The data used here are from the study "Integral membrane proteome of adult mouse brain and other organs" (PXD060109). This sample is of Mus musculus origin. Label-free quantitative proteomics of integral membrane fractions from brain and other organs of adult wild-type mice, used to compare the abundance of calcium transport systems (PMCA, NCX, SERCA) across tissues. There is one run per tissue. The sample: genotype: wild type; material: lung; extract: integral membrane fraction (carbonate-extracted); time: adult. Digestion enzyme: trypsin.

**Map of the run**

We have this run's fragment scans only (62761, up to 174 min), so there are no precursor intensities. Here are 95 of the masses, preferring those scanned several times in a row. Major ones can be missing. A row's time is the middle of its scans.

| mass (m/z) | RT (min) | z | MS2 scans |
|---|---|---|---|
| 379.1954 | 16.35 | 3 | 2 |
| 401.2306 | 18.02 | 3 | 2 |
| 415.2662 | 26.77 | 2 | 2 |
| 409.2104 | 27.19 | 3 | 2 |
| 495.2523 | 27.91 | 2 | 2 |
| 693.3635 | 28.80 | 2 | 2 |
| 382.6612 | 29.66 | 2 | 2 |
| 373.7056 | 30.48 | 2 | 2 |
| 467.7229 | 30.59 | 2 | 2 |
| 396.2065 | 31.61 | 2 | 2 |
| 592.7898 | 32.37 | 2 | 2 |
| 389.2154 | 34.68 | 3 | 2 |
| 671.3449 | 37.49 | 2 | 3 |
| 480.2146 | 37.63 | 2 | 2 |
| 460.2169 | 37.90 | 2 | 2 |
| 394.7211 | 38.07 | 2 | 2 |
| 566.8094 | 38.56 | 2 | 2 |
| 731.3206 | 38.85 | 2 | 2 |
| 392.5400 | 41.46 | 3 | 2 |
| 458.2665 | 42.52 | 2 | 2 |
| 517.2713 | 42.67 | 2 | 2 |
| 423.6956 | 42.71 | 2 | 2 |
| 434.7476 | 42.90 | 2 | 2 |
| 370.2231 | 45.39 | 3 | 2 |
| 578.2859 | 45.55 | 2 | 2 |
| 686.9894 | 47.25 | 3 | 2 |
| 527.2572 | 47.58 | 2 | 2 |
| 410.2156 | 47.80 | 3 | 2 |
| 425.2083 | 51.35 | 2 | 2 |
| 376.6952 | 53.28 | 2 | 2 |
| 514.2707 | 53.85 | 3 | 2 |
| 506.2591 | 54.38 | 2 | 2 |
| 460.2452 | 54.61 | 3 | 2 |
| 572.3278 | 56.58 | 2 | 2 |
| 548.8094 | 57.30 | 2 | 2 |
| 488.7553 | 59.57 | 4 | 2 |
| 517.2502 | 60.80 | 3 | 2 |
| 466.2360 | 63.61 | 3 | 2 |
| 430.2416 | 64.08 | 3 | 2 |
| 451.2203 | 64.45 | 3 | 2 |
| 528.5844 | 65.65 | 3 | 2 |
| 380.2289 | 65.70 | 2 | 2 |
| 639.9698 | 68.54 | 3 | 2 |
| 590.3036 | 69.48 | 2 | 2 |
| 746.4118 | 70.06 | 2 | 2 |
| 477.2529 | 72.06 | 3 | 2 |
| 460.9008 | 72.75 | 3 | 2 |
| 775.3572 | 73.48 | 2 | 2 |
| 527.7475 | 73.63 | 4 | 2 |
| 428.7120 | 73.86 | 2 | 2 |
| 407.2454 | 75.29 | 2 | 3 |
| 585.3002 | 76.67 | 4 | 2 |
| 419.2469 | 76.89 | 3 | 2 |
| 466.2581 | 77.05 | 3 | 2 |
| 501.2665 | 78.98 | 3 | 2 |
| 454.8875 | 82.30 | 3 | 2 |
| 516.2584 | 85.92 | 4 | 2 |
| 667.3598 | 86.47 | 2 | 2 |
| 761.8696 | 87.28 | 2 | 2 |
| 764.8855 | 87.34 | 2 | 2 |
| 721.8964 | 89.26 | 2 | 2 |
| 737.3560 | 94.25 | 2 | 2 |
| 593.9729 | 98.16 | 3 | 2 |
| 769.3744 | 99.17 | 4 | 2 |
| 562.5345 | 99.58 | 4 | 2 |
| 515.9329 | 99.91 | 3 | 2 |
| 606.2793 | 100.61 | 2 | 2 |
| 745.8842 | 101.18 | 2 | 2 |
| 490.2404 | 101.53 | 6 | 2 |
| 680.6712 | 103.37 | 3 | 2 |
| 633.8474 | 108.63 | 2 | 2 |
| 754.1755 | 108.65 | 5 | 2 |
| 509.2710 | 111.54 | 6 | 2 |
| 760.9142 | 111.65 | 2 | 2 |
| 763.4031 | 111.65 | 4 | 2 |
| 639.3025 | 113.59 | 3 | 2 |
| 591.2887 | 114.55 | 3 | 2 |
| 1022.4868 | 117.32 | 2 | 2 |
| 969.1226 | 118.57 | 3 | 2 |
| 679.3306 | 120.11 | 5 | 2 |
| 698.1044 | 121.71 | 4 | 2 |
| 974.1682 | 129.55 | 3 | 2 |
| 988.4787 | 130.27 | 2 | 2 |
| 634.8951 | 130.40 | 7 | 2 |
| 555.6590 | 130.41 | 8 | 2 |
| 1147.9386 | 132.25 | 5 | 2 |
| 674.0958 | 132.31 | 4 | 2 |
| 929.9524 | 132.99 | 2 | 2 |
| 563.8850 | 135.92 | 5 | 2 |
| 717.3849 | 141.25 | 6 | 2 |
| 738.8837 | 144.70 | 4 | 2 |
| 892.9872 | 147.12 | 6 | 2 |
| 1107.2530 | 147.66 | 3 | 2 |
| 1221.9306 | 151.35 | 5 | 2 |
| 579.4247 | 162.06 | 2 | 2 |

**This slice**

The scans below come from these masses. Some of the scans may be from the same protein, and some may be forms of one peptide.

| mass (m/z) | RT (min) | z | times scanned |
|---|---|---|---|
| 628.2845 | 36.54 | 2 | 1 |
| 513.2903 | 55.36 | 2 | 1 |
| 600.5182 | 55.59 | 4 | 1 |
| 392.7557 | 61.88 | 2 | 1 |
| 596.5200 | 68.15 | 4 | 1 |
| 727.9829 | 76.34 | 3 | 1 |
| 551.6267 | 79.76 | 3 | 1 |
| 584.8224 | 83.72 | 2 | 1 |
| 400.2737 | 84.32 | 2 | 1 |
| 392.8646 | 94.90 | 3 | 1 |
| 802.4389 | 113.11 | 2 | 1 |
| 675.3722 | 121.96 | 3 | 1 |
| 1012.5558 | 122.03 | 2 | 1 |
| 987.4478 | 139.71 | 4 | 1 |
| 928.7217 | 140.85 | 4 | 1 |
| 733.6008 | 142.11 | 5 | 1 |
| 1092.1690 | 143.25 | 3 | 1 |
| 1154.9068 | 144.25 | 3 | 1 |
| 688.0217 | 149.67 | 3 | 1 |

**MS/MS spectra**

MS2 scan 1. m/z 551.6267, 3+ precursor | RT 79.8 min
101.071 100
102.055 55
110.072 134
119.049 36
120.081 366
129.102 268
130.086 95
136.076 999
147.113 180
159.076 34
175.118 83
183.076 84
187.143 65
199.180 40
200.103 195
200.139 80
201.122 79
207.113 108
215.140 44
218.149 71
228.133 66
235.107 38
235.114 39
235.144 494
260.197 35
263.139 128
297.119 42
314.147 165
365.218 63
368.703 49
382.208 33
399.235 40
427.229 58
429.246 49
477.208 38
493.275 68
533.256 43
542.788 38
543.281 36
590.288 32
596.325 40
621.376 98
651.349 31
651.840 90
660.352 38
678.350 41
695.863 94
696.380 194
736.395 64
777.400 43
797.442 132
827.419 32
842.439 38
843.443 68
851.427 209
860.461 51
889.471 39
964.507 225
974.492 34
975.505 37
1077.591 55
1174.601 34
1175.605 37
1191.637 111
Annotation:
y1+ 147.11
y2+ 218.15
y3+ 365.22
y4+ 493.28
y5+ 621.38
y6+ 736.40
y6++ 368.70
y7+ 851.43
y8+ 964.51
y9+ 1077.59
y10+ 1191.64
y10++ 596.33
y11++ 660.35
y12++ 695.86
y13++ 777.40
b2+ 263.14
y1-H2O+ 129.10
y1-NH3+ 130.09
y2-H2O+ 200.14
y2-NH3+ 201.12
y10-NH3+ 1174.60
y11-H2O++ 651.35
y11-NH3++ 651.84
a2+ 235.14
int AQ 200.10
int YA-CO 207.11
int NL 228.13
int YA 235.11
int AQN 314.15
int AQNL 427.23
int YAQN 477.21
immonium Q 101.07
immonium F 120.08
immonium Y 136.08
y10-NH3+ isotope 1175.61
Peptide candidates:
1. VYAQNLIDDKQFAK (prob. 99%)
Protein: SH3 and multiple ankyrin repeat domains protein 3 (Shank3, Q4ACU6)

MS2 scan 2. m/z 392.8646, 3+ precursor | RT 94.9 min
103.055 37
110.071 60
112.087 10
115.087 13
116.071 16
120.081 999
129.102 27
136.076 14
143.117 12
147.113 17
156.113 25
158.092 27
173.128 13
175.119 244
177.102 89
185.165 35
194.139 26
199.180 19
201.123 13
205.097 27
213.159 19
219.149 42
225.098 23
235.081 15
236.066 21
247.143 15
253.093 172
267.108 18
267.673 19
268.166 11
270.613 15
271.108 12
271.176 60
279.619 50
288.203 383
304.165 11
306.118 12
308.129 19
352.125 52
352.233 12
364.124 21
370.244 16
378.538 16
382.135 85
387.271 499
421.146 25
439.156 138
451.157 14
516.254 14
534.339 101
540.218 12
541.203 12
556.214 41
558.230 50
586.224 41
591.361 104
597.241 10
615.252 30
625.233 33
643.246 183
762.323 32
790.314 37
Annotation:
y1+ 175.12
y2+ 288.20
y3+ 387.27
y3++ 194.14
y4+ 534.34
y4++ 267.67
y5+ 591.36
b2+ 253.09
b3+ 382.14
b4+ 439.16
b5+ 586.22
b6+ 643.25
b7+ 790.31
y1-NH3+ 158.09
y2-NH3+ 271.18
y3-NH3+ 370.24
b2-H2O+ 235.08
b3-H2O+ 364.12
b4-H2O+ 421.15
b6-H2O+ 625.23
a2+ 225.10
a5+ 558.23
a6+ 615.25
a7+ 762.32
int GF-CO 177.10
int VL-CO 185.17
int GF 205.10
int VL 213.16
int FV-CO 219.15
int FV 247.14
int HE 267.11
int GFV 304.17
immonium H 110.07
immonium R-NH3 112.09
immonium F 120.08
Peptide candidates:
1. DHEGFGFVLR (prob. 99%)
Protein: SH3 and multiple ankyrin repeat domains protein 3 (Shank3, Q4ACU6)

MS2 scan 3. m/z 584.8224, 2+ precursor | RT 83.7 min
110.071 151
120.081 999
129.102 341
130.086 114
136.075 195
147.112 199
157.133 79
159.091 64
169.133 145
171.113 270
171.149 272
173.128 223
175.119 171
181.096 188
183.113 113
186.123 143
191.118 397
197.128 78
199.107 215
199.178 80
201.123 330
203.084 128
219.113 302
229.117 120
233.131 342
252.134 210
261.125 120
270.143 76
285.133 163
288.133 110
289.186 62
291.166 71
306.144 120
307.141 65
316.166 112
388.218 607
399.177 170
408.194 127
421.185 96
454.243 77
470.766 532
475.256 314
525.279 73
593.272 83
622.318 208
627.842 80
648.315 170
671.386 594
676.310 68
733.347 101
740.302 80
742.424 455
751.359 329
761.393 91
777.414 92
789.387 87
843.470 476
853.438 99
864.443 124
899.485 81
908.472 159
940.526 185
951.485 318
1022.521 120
Annotation:
y1+ 147.11
y3+ 289.19
y6+ 671.39
y7+ 742.42
y8+ 843.47
y9+ 940.53
y9++ 470.77
b2+ 229.12
b9+ 951.49
b10+ 1022.52
y1-H2O+ 129.10
y1-NH3+ 130.09
a2+ 201.12
int PTA-H2O 252.13
int PTA 270.14
int APVW 454.24
int PVWAA 525.28
immonium W 159.09
Peptide candidates:
1. LDPTAPVWAAK (prob. 99%)
Protein: SH3 and multiple ankyrin repeat domains protein 3 (Shank3, Q4ACU6)
Further peaks fit a co-eluting peptide: FASLEFSPGSK (2+, m/z 585.30): b2+ 219.11, y3+ 291.17, b3+ 306.14, y4+ 388.22, y6+ 622.32, y7+ 751.36, y8+ 864.44

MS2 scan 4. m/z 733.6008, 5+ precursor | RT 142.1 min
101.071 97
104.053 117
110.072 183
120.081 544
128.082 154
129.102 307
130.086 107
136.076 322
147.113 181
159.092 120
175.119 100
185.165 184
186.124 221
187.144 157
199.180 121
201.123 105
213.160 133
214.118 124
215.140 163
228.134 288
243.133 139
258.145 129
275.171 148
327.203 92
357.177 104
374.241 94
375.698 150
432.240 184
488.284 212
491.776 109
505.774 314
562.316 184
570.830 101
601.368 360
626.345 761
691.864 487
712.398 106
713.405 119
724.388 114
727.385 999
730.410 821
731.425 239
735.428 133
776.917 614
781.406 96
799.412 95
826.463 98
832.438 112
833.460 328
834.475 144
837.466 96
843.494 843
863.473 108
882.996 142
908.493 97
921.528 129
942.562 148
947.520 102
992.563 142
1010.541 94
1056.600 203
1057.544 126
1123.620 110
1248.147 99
Annotation:
y1+ 147.11
y2+ 275.17
y3+ 374.24
y4+ 488.28
y5+ 601.37
y6+ 730.41
y7+ 843.49
y8+ 942.56
y9+ 1056.60
b6++ 375.70
b7+ 863.47
b7++ 432.24
b8+ 1010.54
b8++ 505.77
b9+ 1123.62
b9++ 562.32
b10++ 626.35
b11++ 691.86
b12++ 727.39
b13++ 776.92
b14++ 833.46
b15++ 883.00
b16++ 947.52
b21++ 1248.15
b21+++ 832.44
y1-H2O+ 129.10
y1-NH3+ 130.09
y2-NH3+ 258.15
y6-H2O+ 712.40
y7-NH3+ 826.46
int VL-CO 185.17
int NV-CO 186.12
int TL-CO 187.14
int VL 213.16
int NV 214.12
int TL 215.14
int LN 228.13
int EL 243.13
int LNV 327.20
int ELN 357.18
immonium Q 101.07
immonium M 104.05
immonium H 110.07
immonium F 120.08
Peptide candidates:
1. IRDVHELFLQMAVLVEKQEDTLNVIELNVQK (prob. 99%)
Protein: Syntaxin-11 (Stx11, Q3U5V8)

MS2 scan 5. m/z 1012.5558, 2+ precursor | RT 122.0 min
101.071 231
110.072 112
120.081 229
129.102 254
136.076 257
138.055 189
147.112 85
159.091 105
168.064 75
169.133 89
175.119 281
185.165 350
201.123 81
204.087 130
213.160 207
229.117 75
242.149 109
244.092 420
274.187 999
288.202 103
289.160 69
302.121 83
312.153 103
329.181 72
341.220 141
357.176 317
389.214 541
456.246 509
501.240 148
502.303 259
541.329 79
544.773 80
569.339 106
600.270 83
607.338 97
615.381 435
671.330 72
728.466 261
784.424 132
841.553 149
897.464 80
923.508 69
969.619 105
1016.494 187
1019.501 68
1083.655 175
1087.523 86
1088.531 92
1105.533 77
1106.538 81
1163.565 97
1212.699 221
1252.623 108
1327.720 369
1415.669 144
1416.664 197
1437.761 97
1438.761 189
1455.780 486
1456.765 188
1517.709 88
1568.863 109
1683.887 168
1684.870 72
Annotation:
y1+ 175.12
y2+ 274.19
y3+ 389.21
y4+ 502.30
y5+ 615.38
y6+ 728.47
y7+ 841.55
y8+ 969.62
y9+ 1083.66
y10+ 1212.70
y11+ 1327.72
y12+ 1455.78
y13+ 1568.86
y14+ 1683.89
b2+ 213.16
b3+ 341.22
b4+ 456.25
y12-H2O+ 1437.76
y12-NH3+ 1438.76
y15-H2O++ 897.46
a2+ 185.17
int DI-CO 201.12
int DI 229.12
int IQ 242.15
int QD 244.09
int IQD 357.18
immonium Q 101.07
Peptide candidates:
1. VIQDIQDENQLLLIDVR (prob. 99%)
Protein: Syntaxin-11 (Stx11, Q3U5V8)

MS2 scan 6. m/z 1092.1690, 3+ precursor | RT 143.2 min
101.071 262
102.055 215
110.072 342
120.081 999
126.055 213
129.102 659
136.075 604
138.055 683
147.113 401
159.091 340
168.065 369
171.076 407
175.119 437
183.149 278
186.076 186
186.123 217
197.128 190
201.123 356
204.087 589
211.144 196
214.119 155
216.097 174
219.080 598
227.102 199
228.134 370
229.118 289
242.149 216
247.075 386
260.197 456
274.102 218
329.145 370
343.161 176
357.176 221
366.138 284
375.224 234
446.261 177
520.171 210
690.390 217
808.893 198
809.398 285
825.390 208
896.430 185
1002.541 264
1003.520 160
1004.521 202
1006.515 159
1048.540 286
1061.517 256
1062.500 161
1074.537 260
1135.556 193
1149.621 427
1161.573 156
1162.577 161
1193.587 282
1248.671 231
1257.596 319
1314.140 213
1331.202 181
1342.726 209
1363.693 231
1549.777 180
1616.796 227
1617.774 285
Annotation:
y1+ 147.11
y2+ 260.20
y3+ 375.22
y4+ 446.26
y9+ 1002.54
y10+ 1149.62
y11+ 1248.67
y12+ 1363.69
y13+ 1549.78
y19++ 1135.56
y21++ 1257.60
y22++ 1314.14
b2+ 247.08
b5+ 520.17
y1-H2O+ 129.10
y18-NH3++ 1061.52
a2+ 219.08
int SGE 274.10
int ENL 357.18
immonium Q 101.07
immonium E 102.06
immonium F 120.08
immonium W 159.09
Peptide candidates:
1. DMSGEQIEDMFEQGKWDVFSENLLADLK (prob. 99%)
Protein: Syntaxin-11 (Stx11, Q3U5V8)

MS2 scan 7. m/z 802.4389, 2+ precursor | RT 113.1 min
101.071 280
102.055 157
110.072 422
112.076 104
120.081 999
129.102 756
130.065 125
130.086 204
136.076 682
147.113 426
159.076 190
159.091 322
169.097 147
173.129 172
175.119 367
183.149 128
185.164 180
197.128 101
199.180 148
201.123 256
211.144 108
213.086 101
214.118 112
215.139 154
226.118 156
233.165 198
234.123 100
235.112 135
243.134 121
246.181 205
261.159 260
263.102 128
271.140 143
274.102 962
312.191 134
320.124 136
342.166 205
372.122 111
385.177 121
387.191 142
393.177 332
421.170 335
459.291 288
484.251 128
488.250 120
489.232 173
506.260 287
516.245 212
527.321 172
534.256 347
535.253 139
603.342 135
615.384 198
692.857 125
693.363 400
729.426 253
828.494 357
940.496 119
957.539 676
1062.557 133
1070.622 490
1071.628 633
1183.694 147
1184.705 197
Annotation:
y1+ 147.11
y2+ 246.18
y4+ 459.29
y6+ 615.38
y7+ 729.43
y8+ 828.49
y9+ 957.54
y10+ 1070.62
y11+ 1183.69
b2+ 159.08
b3+ 274.10
b4+ 421.17
b5+ 534.26
y1-H2O+ 129.10
y1-NH3+ 130.09
b5-H2O+ 516.25
a4+ 393.18
a5+ 506.26
int VNG 271.14
int GDF 320.12
immonium E 102.06
immonium F 120.08
y10+ isotope 1071.63
y11+ isotope 1184.71
Peptide candidates:
1. TGDFLIEVNGVNVVK (prob. 99%)
Protein: SH3 and multiple ankyrin repeat domains protein 3 (Shank3, Q4ACU6)

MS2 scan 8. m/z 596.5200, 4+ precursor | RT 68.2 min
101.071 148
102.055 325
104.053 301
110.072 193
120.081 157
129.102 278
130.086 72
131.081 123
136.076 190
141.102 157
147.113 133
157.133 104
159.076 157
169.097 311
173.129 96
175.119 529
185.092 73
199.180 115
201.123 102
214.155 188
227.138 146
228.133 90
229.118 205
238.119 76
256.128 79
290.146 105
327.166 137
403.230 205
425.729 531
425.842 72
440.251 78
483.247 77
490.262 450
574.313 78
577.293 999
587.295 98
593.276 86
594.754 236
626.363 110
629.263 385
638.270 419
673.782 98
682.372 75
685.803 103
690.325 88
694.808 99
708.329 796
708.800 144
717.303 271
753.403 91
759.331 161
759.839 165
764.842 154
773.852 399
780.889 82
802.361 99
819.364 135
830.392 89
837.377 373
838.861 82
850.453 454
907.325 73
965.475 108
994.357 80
Annotation:
y1+ 175.12
y2+ 290.15
y3+ 403.23
y4+ 490.26
y5+ 577.29
y6+ 708.33
y7+ 837.38
b2+ 159.08
b3+ 256.13
b4+ 327.17
b5+ 440.25
b16++ 717.30
b17++ 773.85
y6-H2O+ 690.33
y7-H2O+ 819.36
b3-H2O+ 238.12
b17-H2O++ 764.84
a2+ 131.08
a3+ 228.13
int PA-CO 141.10
int PA 169.10
int SL-CO 173.13
int SP 185.09
int SL 201.12
int LD 229.12
immonium E 102.06
immonium M 104.05
immonium H 110.07
Peptide candidates:
1. ASPALGSGHHDGSGDSLEMSSLDR (prob. 99%)
Protein: Mitochondrial import receptor subunit TOM70 (Tomm70, Q9CZW5)

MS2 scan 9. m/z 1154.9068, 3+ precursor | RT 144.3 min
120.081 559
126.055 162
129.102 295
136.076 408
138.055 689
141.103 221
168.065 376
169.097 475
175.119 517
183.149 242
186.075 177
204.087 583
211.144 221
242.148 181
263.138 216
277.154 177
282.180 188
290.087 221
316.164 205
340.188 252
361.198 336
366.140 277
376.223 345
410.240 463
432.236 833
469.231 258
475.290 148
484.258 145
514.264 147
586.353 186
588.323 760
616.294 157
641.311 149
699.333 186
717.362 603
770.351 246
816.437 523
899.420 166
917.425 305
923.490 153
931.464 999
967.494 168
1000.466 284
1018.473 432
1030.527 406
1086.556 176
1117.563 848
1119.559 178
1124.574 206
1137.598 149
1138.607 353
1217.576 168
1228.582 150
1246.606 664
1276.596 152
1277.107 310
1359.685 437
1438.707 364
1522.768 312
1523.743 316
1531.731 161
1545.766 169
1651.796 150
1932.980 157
Annotation:
y1+ 175.12
y2+ 361.20
y3+ 432.24
y5+ 588.32
y6+ 717.36
y7+ 816.44
y8+ 931.46
y9+ 1030.53
y10+ 1117.56
y11+ 1246.61
y12+ 1359.69
y13+ 1522.77
b6+ 641.31
b7+ 770.35
b8+ 917.43
b9+ 1018.47
b14+ 1531.73
b8-H2O+ 899.42
b9-H2O+ 1000.47
int PA-CO 141.10
int PA 169.10
int PI-CO 183.15
int PI 211.14
int LQ 242.15
int YL 277.15
int PAL 282.18
int PAF 316.16
int PIE 340.19
int PALQ 410.24
int PIEE 469.23
int PAFPA 484.26
int PTPAF 514.26
int PIEEF 616.29
immonium F 120.08
immonium Y 136.08
Peptide candidates:
1. AETPIEEFTPTPAFPALQYLESVDVEGVAWR (prob. 99%)
Protein: SH3 and multiple ankyrin repeat domains protein 3 (Shank3, Q4ACU6)

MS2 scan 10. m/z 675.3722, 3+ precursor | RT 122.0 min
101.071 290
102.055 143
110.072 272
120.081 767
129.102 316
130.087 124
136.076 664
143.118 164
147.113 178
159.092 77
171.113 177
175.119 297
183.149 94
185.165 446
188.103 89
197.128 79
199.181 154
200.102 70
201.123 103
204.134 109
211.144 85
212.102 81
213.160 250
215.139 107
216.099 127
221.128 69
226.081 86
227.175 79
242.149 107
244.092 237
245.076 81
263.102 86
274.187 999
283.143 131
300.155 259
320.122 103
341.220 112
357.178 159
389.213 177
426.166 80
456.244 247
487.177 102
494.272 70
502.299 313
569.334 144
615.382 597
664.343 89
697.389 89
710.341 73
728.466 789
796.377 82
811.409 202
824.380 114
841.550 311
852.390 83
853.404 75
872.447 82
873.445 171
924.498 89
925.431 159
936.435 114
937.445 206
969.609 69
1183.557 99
Same neutral mass as scan 5, at another charge and at about the same time. The peaks in common include scan 5's y1+, y2+, y3+, y4+, y5+, y6+, y7+ and y8+.
Annotation:
y1+ 175.12
y2+ 274.19
y3+ 389.21
y4+ 502.30
y5+ 615.38
y6+ 728.47
y7+ 841.55
y8+ 969.61
b2+ 213.16
b3+ 341.22
b4+ 456.24
b5+ 569.33
b6+ 697.39
b10+ 1183.56
a2+ 185.17
int IQD 357.18
int QDEN 487.18
immonium Q 101.07
immonium E 102.06
Peptide candidates:
1. VIQDIQDENQLLLIDVR (prob. 99%)
Protein: Syntaxin-11 (Stx11, Q3U5V8)

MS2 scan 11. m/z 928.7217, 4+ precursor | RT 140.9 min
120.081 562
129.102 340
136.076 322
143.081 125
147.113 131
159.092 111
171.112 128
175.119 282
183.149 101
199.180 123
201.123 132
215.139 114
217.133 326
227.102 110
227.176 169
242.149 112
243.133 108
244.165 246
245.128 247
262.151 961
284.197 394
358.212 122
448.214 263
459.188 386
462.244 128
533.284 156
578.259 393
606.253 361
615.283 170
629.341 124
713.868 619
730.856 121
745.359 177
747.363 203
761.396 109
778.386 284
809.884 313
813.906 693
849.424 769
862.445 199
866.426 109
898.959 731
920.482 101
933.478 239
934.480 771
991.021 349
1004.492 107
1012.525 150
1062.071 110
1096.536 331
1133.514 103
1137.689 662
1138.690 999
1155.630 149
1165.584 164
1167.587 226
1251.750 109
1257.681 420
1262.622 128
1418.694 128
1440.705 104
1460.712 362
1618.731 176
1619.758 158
Annotation:
y1+ 175.12
y2+ 262.15
y4+ 448.21
y7+ 747.36
y13++ 713.87
y14++ 778.39
y15++ 813.91
y16++ 849.42
y17++ 898.96
y18++ 934.48
y19++ 991.02
b10+ 1133.51
b13++ 745.36
b14++ 809.88
b15++ 866.43
y2-NH3+ 245.13
b6-H2O+ 615.28
int AA 143.08
int AV 171.11
int IL-CO 199.18
int TL 215.14
int EP 227.10
int IL 227.18
int AVA 242.15
int EL 243.13
int LAV 284.20
Peptide candidates:
1. SMTAELEELEKLDEILAVAAEPTLRPDIADADSR (prob. 90%)
Protein: a variant or close relative of SH3 and multiple ankyrin repeat domains protein 3 (Shank3, Q4ACU6)
Further peaks fit a co-eluting peptide: DHAIAATTFSC[Carbamidomethyl]VAC[Carbamidomethyl]LAYATEVAWTR (3+, m/z 929.11): y3+ 462.24, y4+ 533.28, y6+ 761.40, y7+ 862.45, y8+ 933.48, y9+ 1096.54, b15+ 1618.73

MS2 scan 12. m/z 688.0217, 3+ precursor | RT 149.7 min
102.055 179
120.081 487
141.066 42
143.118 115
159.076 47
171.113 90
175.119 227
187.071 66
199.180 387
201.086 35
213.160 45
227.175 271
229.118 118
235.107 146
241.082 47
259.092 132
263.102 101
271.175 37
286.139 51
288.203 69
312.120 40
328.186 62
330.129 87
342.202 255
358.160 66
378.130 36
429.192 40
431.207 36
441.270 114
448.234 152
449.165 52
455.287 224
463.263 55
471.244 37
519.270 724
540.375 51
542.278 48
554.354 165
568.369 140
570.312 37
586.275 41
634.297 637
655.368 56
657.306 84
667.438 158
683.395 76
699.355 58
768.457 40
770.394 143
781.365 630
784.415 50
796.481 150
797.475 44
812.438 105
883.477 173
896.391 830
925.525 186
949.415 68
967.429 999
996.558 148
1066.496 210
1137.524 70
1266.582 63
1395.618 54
Annotation:
y1+ 175.12
y2+ 288.20
y3+ 448.23
y4+ 519.27
y5+ 634.30
y6+ 781.37
y7+ 896.39
y8+ 967.43
y9+ 1066.50
y10+ 1137.52
y11+ 1266.58
y12+ 1395.62
b2+ 227.18
b4+ 455.29
b5+ 568.37
b6+ 667.44
b7+ 796.48
b8+ 925.53
b9+ 996.56
y2-NH3+ 271.18
y3-NH3+ 431.21
y8-H2O+ 949.42
a2+ 199.18
a5+ 540.38
int AV-CO 143.12
int AD-CO 159.08
int AV 171.11
int AD 187.07
int EA 201.09
int LV 213.16
int LD 229.12
int DF-CO 235.11
int EE-H2O 241.08
int EE 259.09
int DF 263.10
int VAD 286.14
int EEA-H2O 312.12
int DLV 328.19
int EEA 330.13
int LLD 342.20
int VEE 358.16
int DFD 378.13
int LDLV 441.27
int ADFD 449.17
int LVEE 471.24
immonium E 102.06
immonium F 120.08
Peptide candidates:
1. ILLDLVEEAVADFDAC[Carbamidomethyl]IR (prob. 98%)
Protein: Mitochondrial import receptor subunit TOM70 (Tomm70, Q9CZW5)

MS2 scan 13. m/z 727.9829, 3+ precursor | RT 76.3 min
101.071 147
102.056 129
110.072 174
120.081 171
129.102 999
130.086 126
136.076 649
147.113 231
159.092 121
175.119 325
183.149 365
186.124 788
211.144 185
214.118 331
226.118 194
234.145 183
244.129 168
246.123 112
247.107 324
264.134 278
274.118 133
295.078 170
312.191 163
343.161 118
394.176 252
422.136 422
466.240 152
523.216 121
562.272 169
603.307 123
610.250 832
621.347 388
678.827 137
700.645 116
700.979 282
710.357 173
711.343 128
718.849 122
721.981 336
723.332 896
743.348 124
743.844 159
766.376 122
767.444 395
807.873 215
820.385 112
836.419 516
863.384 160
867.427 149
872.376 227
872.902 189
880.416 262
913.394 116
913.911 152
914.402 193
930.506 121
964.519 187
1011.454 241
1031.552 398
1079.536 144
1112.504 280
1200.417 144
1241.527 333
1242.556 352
Annotation:
y1+ 147.11
y2+ 234.15
y3+ 394.18
y4+ 523.22
y5+ 610.25
y6+ 723.33
y7+ 836.42
y8+ 964.52
y9+ 1079.54
y11++ 678.83
y12++ 743.35
y13++ 807.87
y1-H2O+ 129.10
y1-NH3+ 130.09
y14-H2O++ 863.38
b2-H2O+ 274.12
b3-NH3+ 422.14
b9-H2O+ 1200.42
a1+ 101.07
a2+ 264.13
precursor-H2O+++ 721.98
immonium E 102.06
immonium Y 136.08
y12++ isotope 743.84
Peptide candidates:
1. QYM[Oxidation]EEENYDKIISEC[Carbamidomethyl]SK (prob. 99%)
Protein: Mitochondrial import receptor subunit TOM70 (Tomm70, Q9CZW5)
Further peaks fit a co-eluting peptide: NVETMNYADIER (2+, m/z 727.83): y1+ 175.12, b2+ 214.12, b3+ 343.16, y5+ 603.31, y6+ 766.38, y7+ 880.42, y8+ 1011.45, y9+ 1112.50

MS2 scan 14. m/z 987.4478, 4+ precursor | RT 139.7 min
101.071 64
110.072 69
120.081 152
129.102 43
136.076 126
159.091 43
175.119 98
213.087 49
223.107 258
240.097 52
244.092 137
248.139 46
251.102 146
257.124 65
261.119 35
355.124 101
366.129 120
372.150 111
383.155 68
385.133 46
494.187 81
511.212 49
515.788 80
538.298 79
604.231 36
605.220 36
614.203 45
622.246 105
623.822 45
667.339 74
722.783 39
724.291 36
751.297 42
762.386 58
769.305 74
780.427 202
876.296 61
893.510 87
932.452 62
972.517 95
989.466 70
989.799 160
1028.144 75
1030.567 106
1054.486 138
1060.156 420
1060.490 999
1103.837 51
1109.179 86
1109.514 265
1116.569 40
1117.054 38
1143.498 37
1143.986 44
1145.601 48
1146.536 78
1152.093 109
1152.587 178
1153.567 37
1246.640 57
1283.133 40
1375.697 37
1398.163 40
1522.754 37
Annotation:
y1+ 175.12
y4+ 538.30
y5+ 667.34
y6+ 780.43
y7+ 893.51
y8+ 1030.57
y8++ 515.79
y9+ 1145.60
y10+ 1246.64
y10++ 623.82
y12+ 1522.75
y18++ 1116.57
y19++ 1152.09
y21++ 1283.13
y25+++ 989.47
y27+++ 1060.16
y28+++ 1109.18
b2+ 251.10
b3+ 366.13
b4+ 494.19
b5+ 622.25
b5-H2O+ 604.23
b5-NH3+ 605.22
b6-H2O+ 751.30
a2+ 223.11
int PD 213.09
int DQ 244.09
int QQ 257.12
int DQQ 372.15
int PDGD 385.13
int PDGDND 614.20
immonium Q 101.07
immonium H 110.07
immonium F 120.08
immonium Y 136.08
y25+++ isotope 989.80
y27+++ isotope 1060.49
y28+++ isotope 1109.51
y19++ isotope 1152.59
Peptide candidates:
1. SYDQQFPDGDNDFDAPREDIVFETDHILESLYR (prob. 99%)
Protein: Syntaxin-11 (Stx11, Q3U5V8)

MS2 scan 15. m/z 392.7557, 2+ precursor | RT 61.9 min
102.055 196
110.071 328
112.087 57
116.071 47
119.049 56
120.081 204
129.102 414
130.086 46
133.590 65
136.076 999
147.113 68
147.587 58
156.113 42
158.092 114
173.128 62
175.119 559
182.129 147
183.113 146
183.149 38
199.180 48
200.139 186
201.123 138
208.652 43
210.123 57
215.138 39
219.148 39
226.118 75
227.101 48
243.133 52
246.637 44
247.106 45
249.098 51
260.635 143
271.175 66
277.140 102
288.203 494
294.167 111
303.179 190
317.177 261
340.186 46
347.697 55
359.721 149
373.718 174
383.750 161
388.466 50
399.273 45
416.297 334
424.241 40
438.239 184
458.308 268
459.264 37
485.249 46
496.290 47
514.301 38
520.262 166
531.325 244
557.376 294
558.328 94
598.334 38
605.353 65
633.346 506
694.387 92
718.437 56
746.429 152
Annotation:
y1+ 175.12
y2+ 288.20
y4+ 458.31
y5+ 557.38
y1-NH3+ 158.09
y2-NH3+ 271.18
b2-H2O+ 210.12
a2+ 200.14
precursor-H2O++ 383.75
immonium R-NH3 112.09
Peptide candidates:
1. QVVGLIR (prob. 65%)
2. none of these (prob. 35%)
Protein: SH3 and multiple ankyrin repeat domains protein 3 (Shank3, Q4ACU6), if the peptide is right
Further peaks fit a co-eluting peptide: HRPELIEYDKLR (4+, m/z 392.97): b2+ 294.17, y3+ 416.30, b4+ 520.26, y4+ 531.33, b5+ 633.35, y5+ 694.39, b6+ 746.43

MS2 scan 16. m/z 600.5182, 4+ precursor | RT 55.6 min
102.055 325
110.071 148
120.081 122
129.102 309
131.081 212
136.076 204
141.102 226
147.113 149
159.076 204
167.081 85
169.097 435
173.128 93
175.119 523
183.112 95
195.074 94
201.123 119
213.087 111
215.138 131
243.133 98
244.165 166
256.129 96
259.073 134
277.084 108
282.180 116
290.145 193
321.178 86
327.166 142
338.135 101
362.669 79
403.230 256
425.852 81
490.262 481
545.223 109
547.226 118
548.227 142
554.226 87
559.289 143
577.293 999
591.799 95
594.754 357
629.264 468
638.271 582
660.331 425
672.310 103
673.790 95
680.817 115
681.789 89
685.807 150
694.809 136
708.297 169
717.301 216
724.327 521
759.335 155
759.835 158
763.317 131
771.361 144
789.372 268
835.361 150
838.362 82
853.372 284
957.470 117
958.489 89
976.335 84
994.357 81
Relative to scan 8, this peptide measures about 15.99 Da heavier. Recurring here: scan 8's b3+, b4+, b16++, y1+, y2+, y3+, y4+ and y5+. Shifted by that mass: that scan's y6+ to 724.33, y7+ to 853.37.
Annotation:
y1+ 175.12
y2+ 290.15
y3+ 403.23
y4+ 490.26
y5+ 577.29
y6+ 724.33
y6++ 362.67
y7+ 853.37
b2+ 159.08
b3+ 256.13
b4+ 327.17
b15++ 673.79
b16++ 717.30
b18++ 838.36
y5-H2O+ 559.29
y6-CH4SO+ 660.33
y7-CH4SO+ 789.37
y7-H2O+ 835.36
b16-H2O++ 708.30
a2+ 131.08
int PAL 282.18
immonium E 102.06
immonium H 110.07
Peptide candidates:
1. ASPALGSGHHDGSGDSLEM[Oxidation]SSLDR (prob. 99%)
Protein: Mitochondrial import receptor subunit TOM70 (Tomm70, Q9CZW5)

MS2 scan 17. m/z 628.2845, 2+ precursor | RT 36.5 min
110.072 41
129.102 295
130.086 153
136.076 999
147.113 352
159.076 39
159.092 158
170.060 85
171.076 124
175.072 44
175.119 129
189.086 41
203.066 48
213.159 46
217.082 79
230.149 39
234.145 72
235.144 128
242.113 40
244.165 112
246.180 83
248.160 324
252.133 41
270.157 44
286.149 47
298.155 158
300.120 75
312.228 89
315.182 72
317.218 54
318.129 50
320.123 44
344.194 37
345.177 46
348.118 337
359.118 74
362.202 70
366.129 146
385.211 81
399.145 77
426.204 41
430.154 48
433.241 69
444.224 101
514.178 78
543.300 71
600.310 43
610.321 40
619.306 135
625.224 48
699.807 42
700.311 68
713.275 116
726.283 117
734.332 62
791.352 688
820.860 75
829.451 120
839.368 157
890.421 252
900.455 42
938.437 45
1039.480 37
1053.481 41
Annotation:
y1+ 147.11
y2+ 248.16
y4+ 514.18
y6+ 713.28
b2+ 315.18
b3+ 444.22
y1-H2O+ 129.10
y1-NH3+ 130.09
y2-H2O+ 230.15
b2-NH3+ 298.16
immonium W 159.09
Peptide candidates:
1. WKEVAQDC[Trioxidation]TK (prob. 85%)
2. none of these (prob. 15%)
Protein: Mitochondrial import receptor subunit TOM70 (Tomm70, Q9CZW5)

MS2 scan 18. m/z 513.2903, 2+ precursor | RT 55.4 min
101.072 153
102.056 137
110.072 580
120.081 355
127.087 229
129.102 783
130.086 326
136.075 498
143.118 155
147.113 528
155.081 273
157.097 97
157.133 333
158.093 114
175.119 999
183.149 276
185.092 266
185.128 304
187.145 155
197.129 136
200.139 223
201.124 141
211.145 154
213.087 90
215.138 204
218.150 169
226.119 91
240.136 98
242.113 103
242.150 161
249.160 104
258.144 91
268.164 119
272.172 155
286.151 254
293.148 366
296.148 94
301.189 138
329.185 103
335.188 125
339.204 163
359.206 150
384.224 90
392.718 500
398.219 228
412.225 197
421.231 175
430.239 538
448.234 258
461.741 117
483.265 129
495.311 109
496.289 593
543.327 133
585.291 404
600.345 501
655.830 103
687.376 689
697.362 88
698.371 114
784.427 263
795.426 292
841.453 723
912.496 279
Annotation:
y1+ 175.12
y2+ 272.17
y3+ 359.21
y4+ 430.24
y5+ 543.33
y6+ 600.35
y7+ 687.38
y8+ 784.43
y8++ 392.72
y9+ 841.45
y9++ 421.23
y10+ 912.50
b2+ 185.13
b3+ 242.15
b4+ 339.20
b6+ 483.27
y1-NH3+ 158.09
y4-H2O+ 412.23
y7-H2O++ 335.19
y10-NH3++ 448.23
a2+ 157.13
int GP-CO 127.09
int GP 155.08
int PS-CO 157.10
int PS 185.09
int AGP 226.12
int SGL-H2O 240.14
int GPS 242.11
int SGL 258.14
Peptide candidates:
1. LAGPSGLASPR (prob. 99%)
Protein: SH3 and multiple ankyrin repeat domains protein 3 (Shank3, Q4ACU6)

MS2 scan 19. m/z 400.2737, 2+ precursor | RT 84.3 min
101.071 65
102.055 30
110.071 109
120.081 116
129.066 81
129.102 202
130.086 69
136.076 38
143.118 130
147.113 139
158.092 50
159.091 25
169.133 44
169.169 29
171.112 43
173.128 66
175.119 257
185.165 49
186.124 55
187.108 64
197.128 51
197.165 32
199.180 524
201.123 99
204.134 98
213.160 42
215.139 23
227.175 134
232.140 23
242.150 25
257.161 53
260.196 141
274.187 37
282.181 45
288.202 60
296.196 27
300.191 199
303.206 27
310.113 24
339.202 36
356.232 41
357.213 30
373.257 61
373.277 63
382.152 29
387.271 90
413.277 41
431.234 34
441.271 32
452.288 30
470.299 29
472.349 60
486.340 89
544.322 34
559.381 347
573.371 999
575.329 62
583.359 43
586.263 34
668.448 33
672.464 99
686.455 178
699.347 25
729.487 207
Annotation:
y1+ 175.12
y2+ 274.19
y3+ 373.26
y4+ 486.34
y5+ 573.37
y6+ 686.46
b2+ 227.18
y1-NH3+ 158.09
y2-NH3+ 257.16
y3-NH3+ 356.23
y6-H2O+ 668.45
b3-H2O+ 296.20
a2+ 199.18
int LS-CO 173.13
int LV-CO 185.17
int LS 201.12
int LV 213.16
int SLV-H2O 282.18
int SLV 300.19
int LSLV 413.28
Peptide candidates:
1. LLSLVVR (prob. 50%)
2. LISLVVR (prob. 50%)
Protein: Pyruvate kinase PKLR (Pklr, P53657) (or a close relative)

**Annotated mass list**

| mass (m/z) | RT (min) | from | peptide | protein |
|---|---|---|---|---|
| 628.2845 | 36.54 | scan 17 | WKEVAQDC[Trioxidation]TK | Tomm70 |
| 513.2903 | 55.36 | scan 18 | LAGPSGLASPR | Shank3 |
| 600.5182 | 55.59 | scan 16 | ASPALGSGHHDGSGDSLEM[Oxidation]SSLDR | Tomm70 |
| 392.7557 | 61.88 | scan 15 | QVVGLIR (uncertain) | Shank3, if the peptide is right |
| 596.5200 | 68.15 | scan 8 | ASPALGSGHHDGSGDSLEMSSLDR | Tomm70 |
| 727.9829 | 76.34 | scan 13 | QYM[Oxidation]EEENYDKIISEC[Carbamidomethyl]SK | Tomm70 |
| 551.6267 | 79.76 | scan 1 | VYAQNLIDDKQFAK | Shank3 |
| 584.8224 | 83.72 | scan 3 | LDPTAPVWAAK | Shank3 |
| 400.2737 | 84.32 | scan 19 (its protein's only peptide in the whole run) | LLSLVVR (I or L uncertain) | Pklr (or a close relative) (rests on one peptide) |
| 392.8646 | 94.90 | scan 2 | DHEGFGFVLR | Shank3 |
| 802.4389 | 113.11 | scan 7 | TGDFLIEVNGVNVVK | Shank3 |
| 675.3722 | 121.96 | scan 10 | VIQDIQDENQLLLIDVR | Stx11 |
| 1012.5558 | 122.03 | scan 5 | VIQDIQDENQLLLIDVR | Stx11 |
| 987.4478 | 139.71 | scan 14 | SYDQQFPDGDNDFDAPREDIVFETDHILESLYR | Stx11 |
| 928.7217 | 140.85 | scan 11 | SMTAELEELEKLDEILAVAAEPTLRPDIADADSR | a variant or close relative of Shank3 |
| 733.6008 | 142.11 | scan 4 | IRDVHELFLQMAVLVEKQEDTLNVIELNVQK | Stx11 |
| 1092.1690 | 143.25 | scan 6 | DMSGEQIEDMFEQGKWDVFSENLLADLK | Stx11 |
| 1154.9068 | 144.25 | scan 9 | AETPIEEFTPTPAFPALQYLESVDVEGVAWR | Shank3 |
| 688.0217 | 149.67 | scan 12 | ILLDLVEEAVADFDAC[Carbamidomethyl]IR | Tomm70 |

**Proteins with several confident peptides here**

- Scans 1, 2, 3, 7, 9, 11 and 18: 7 peptides of SH3 and multiple ankyrin repeat domains protein 3 (Shank3, Q4ACU6) or of its close relatives. Scan 15 may belong here too.
- Scans 4, 5, 6, 10 and 14: 4 peptides of Syntaxin-11 (Stx11, Q3U5V8). These scans cover residues 14-63, 171-198 and 221-251 of its 287 residues.
- Scans 8, 12, 13, 16 and 17: 4 peptides of Mitochondrial import receptor subunit TOM70 (Tomm70, Q9CZW5). These scans cover residues 93-116, 172-181, 306-322 and 415-432 of its 611 residues.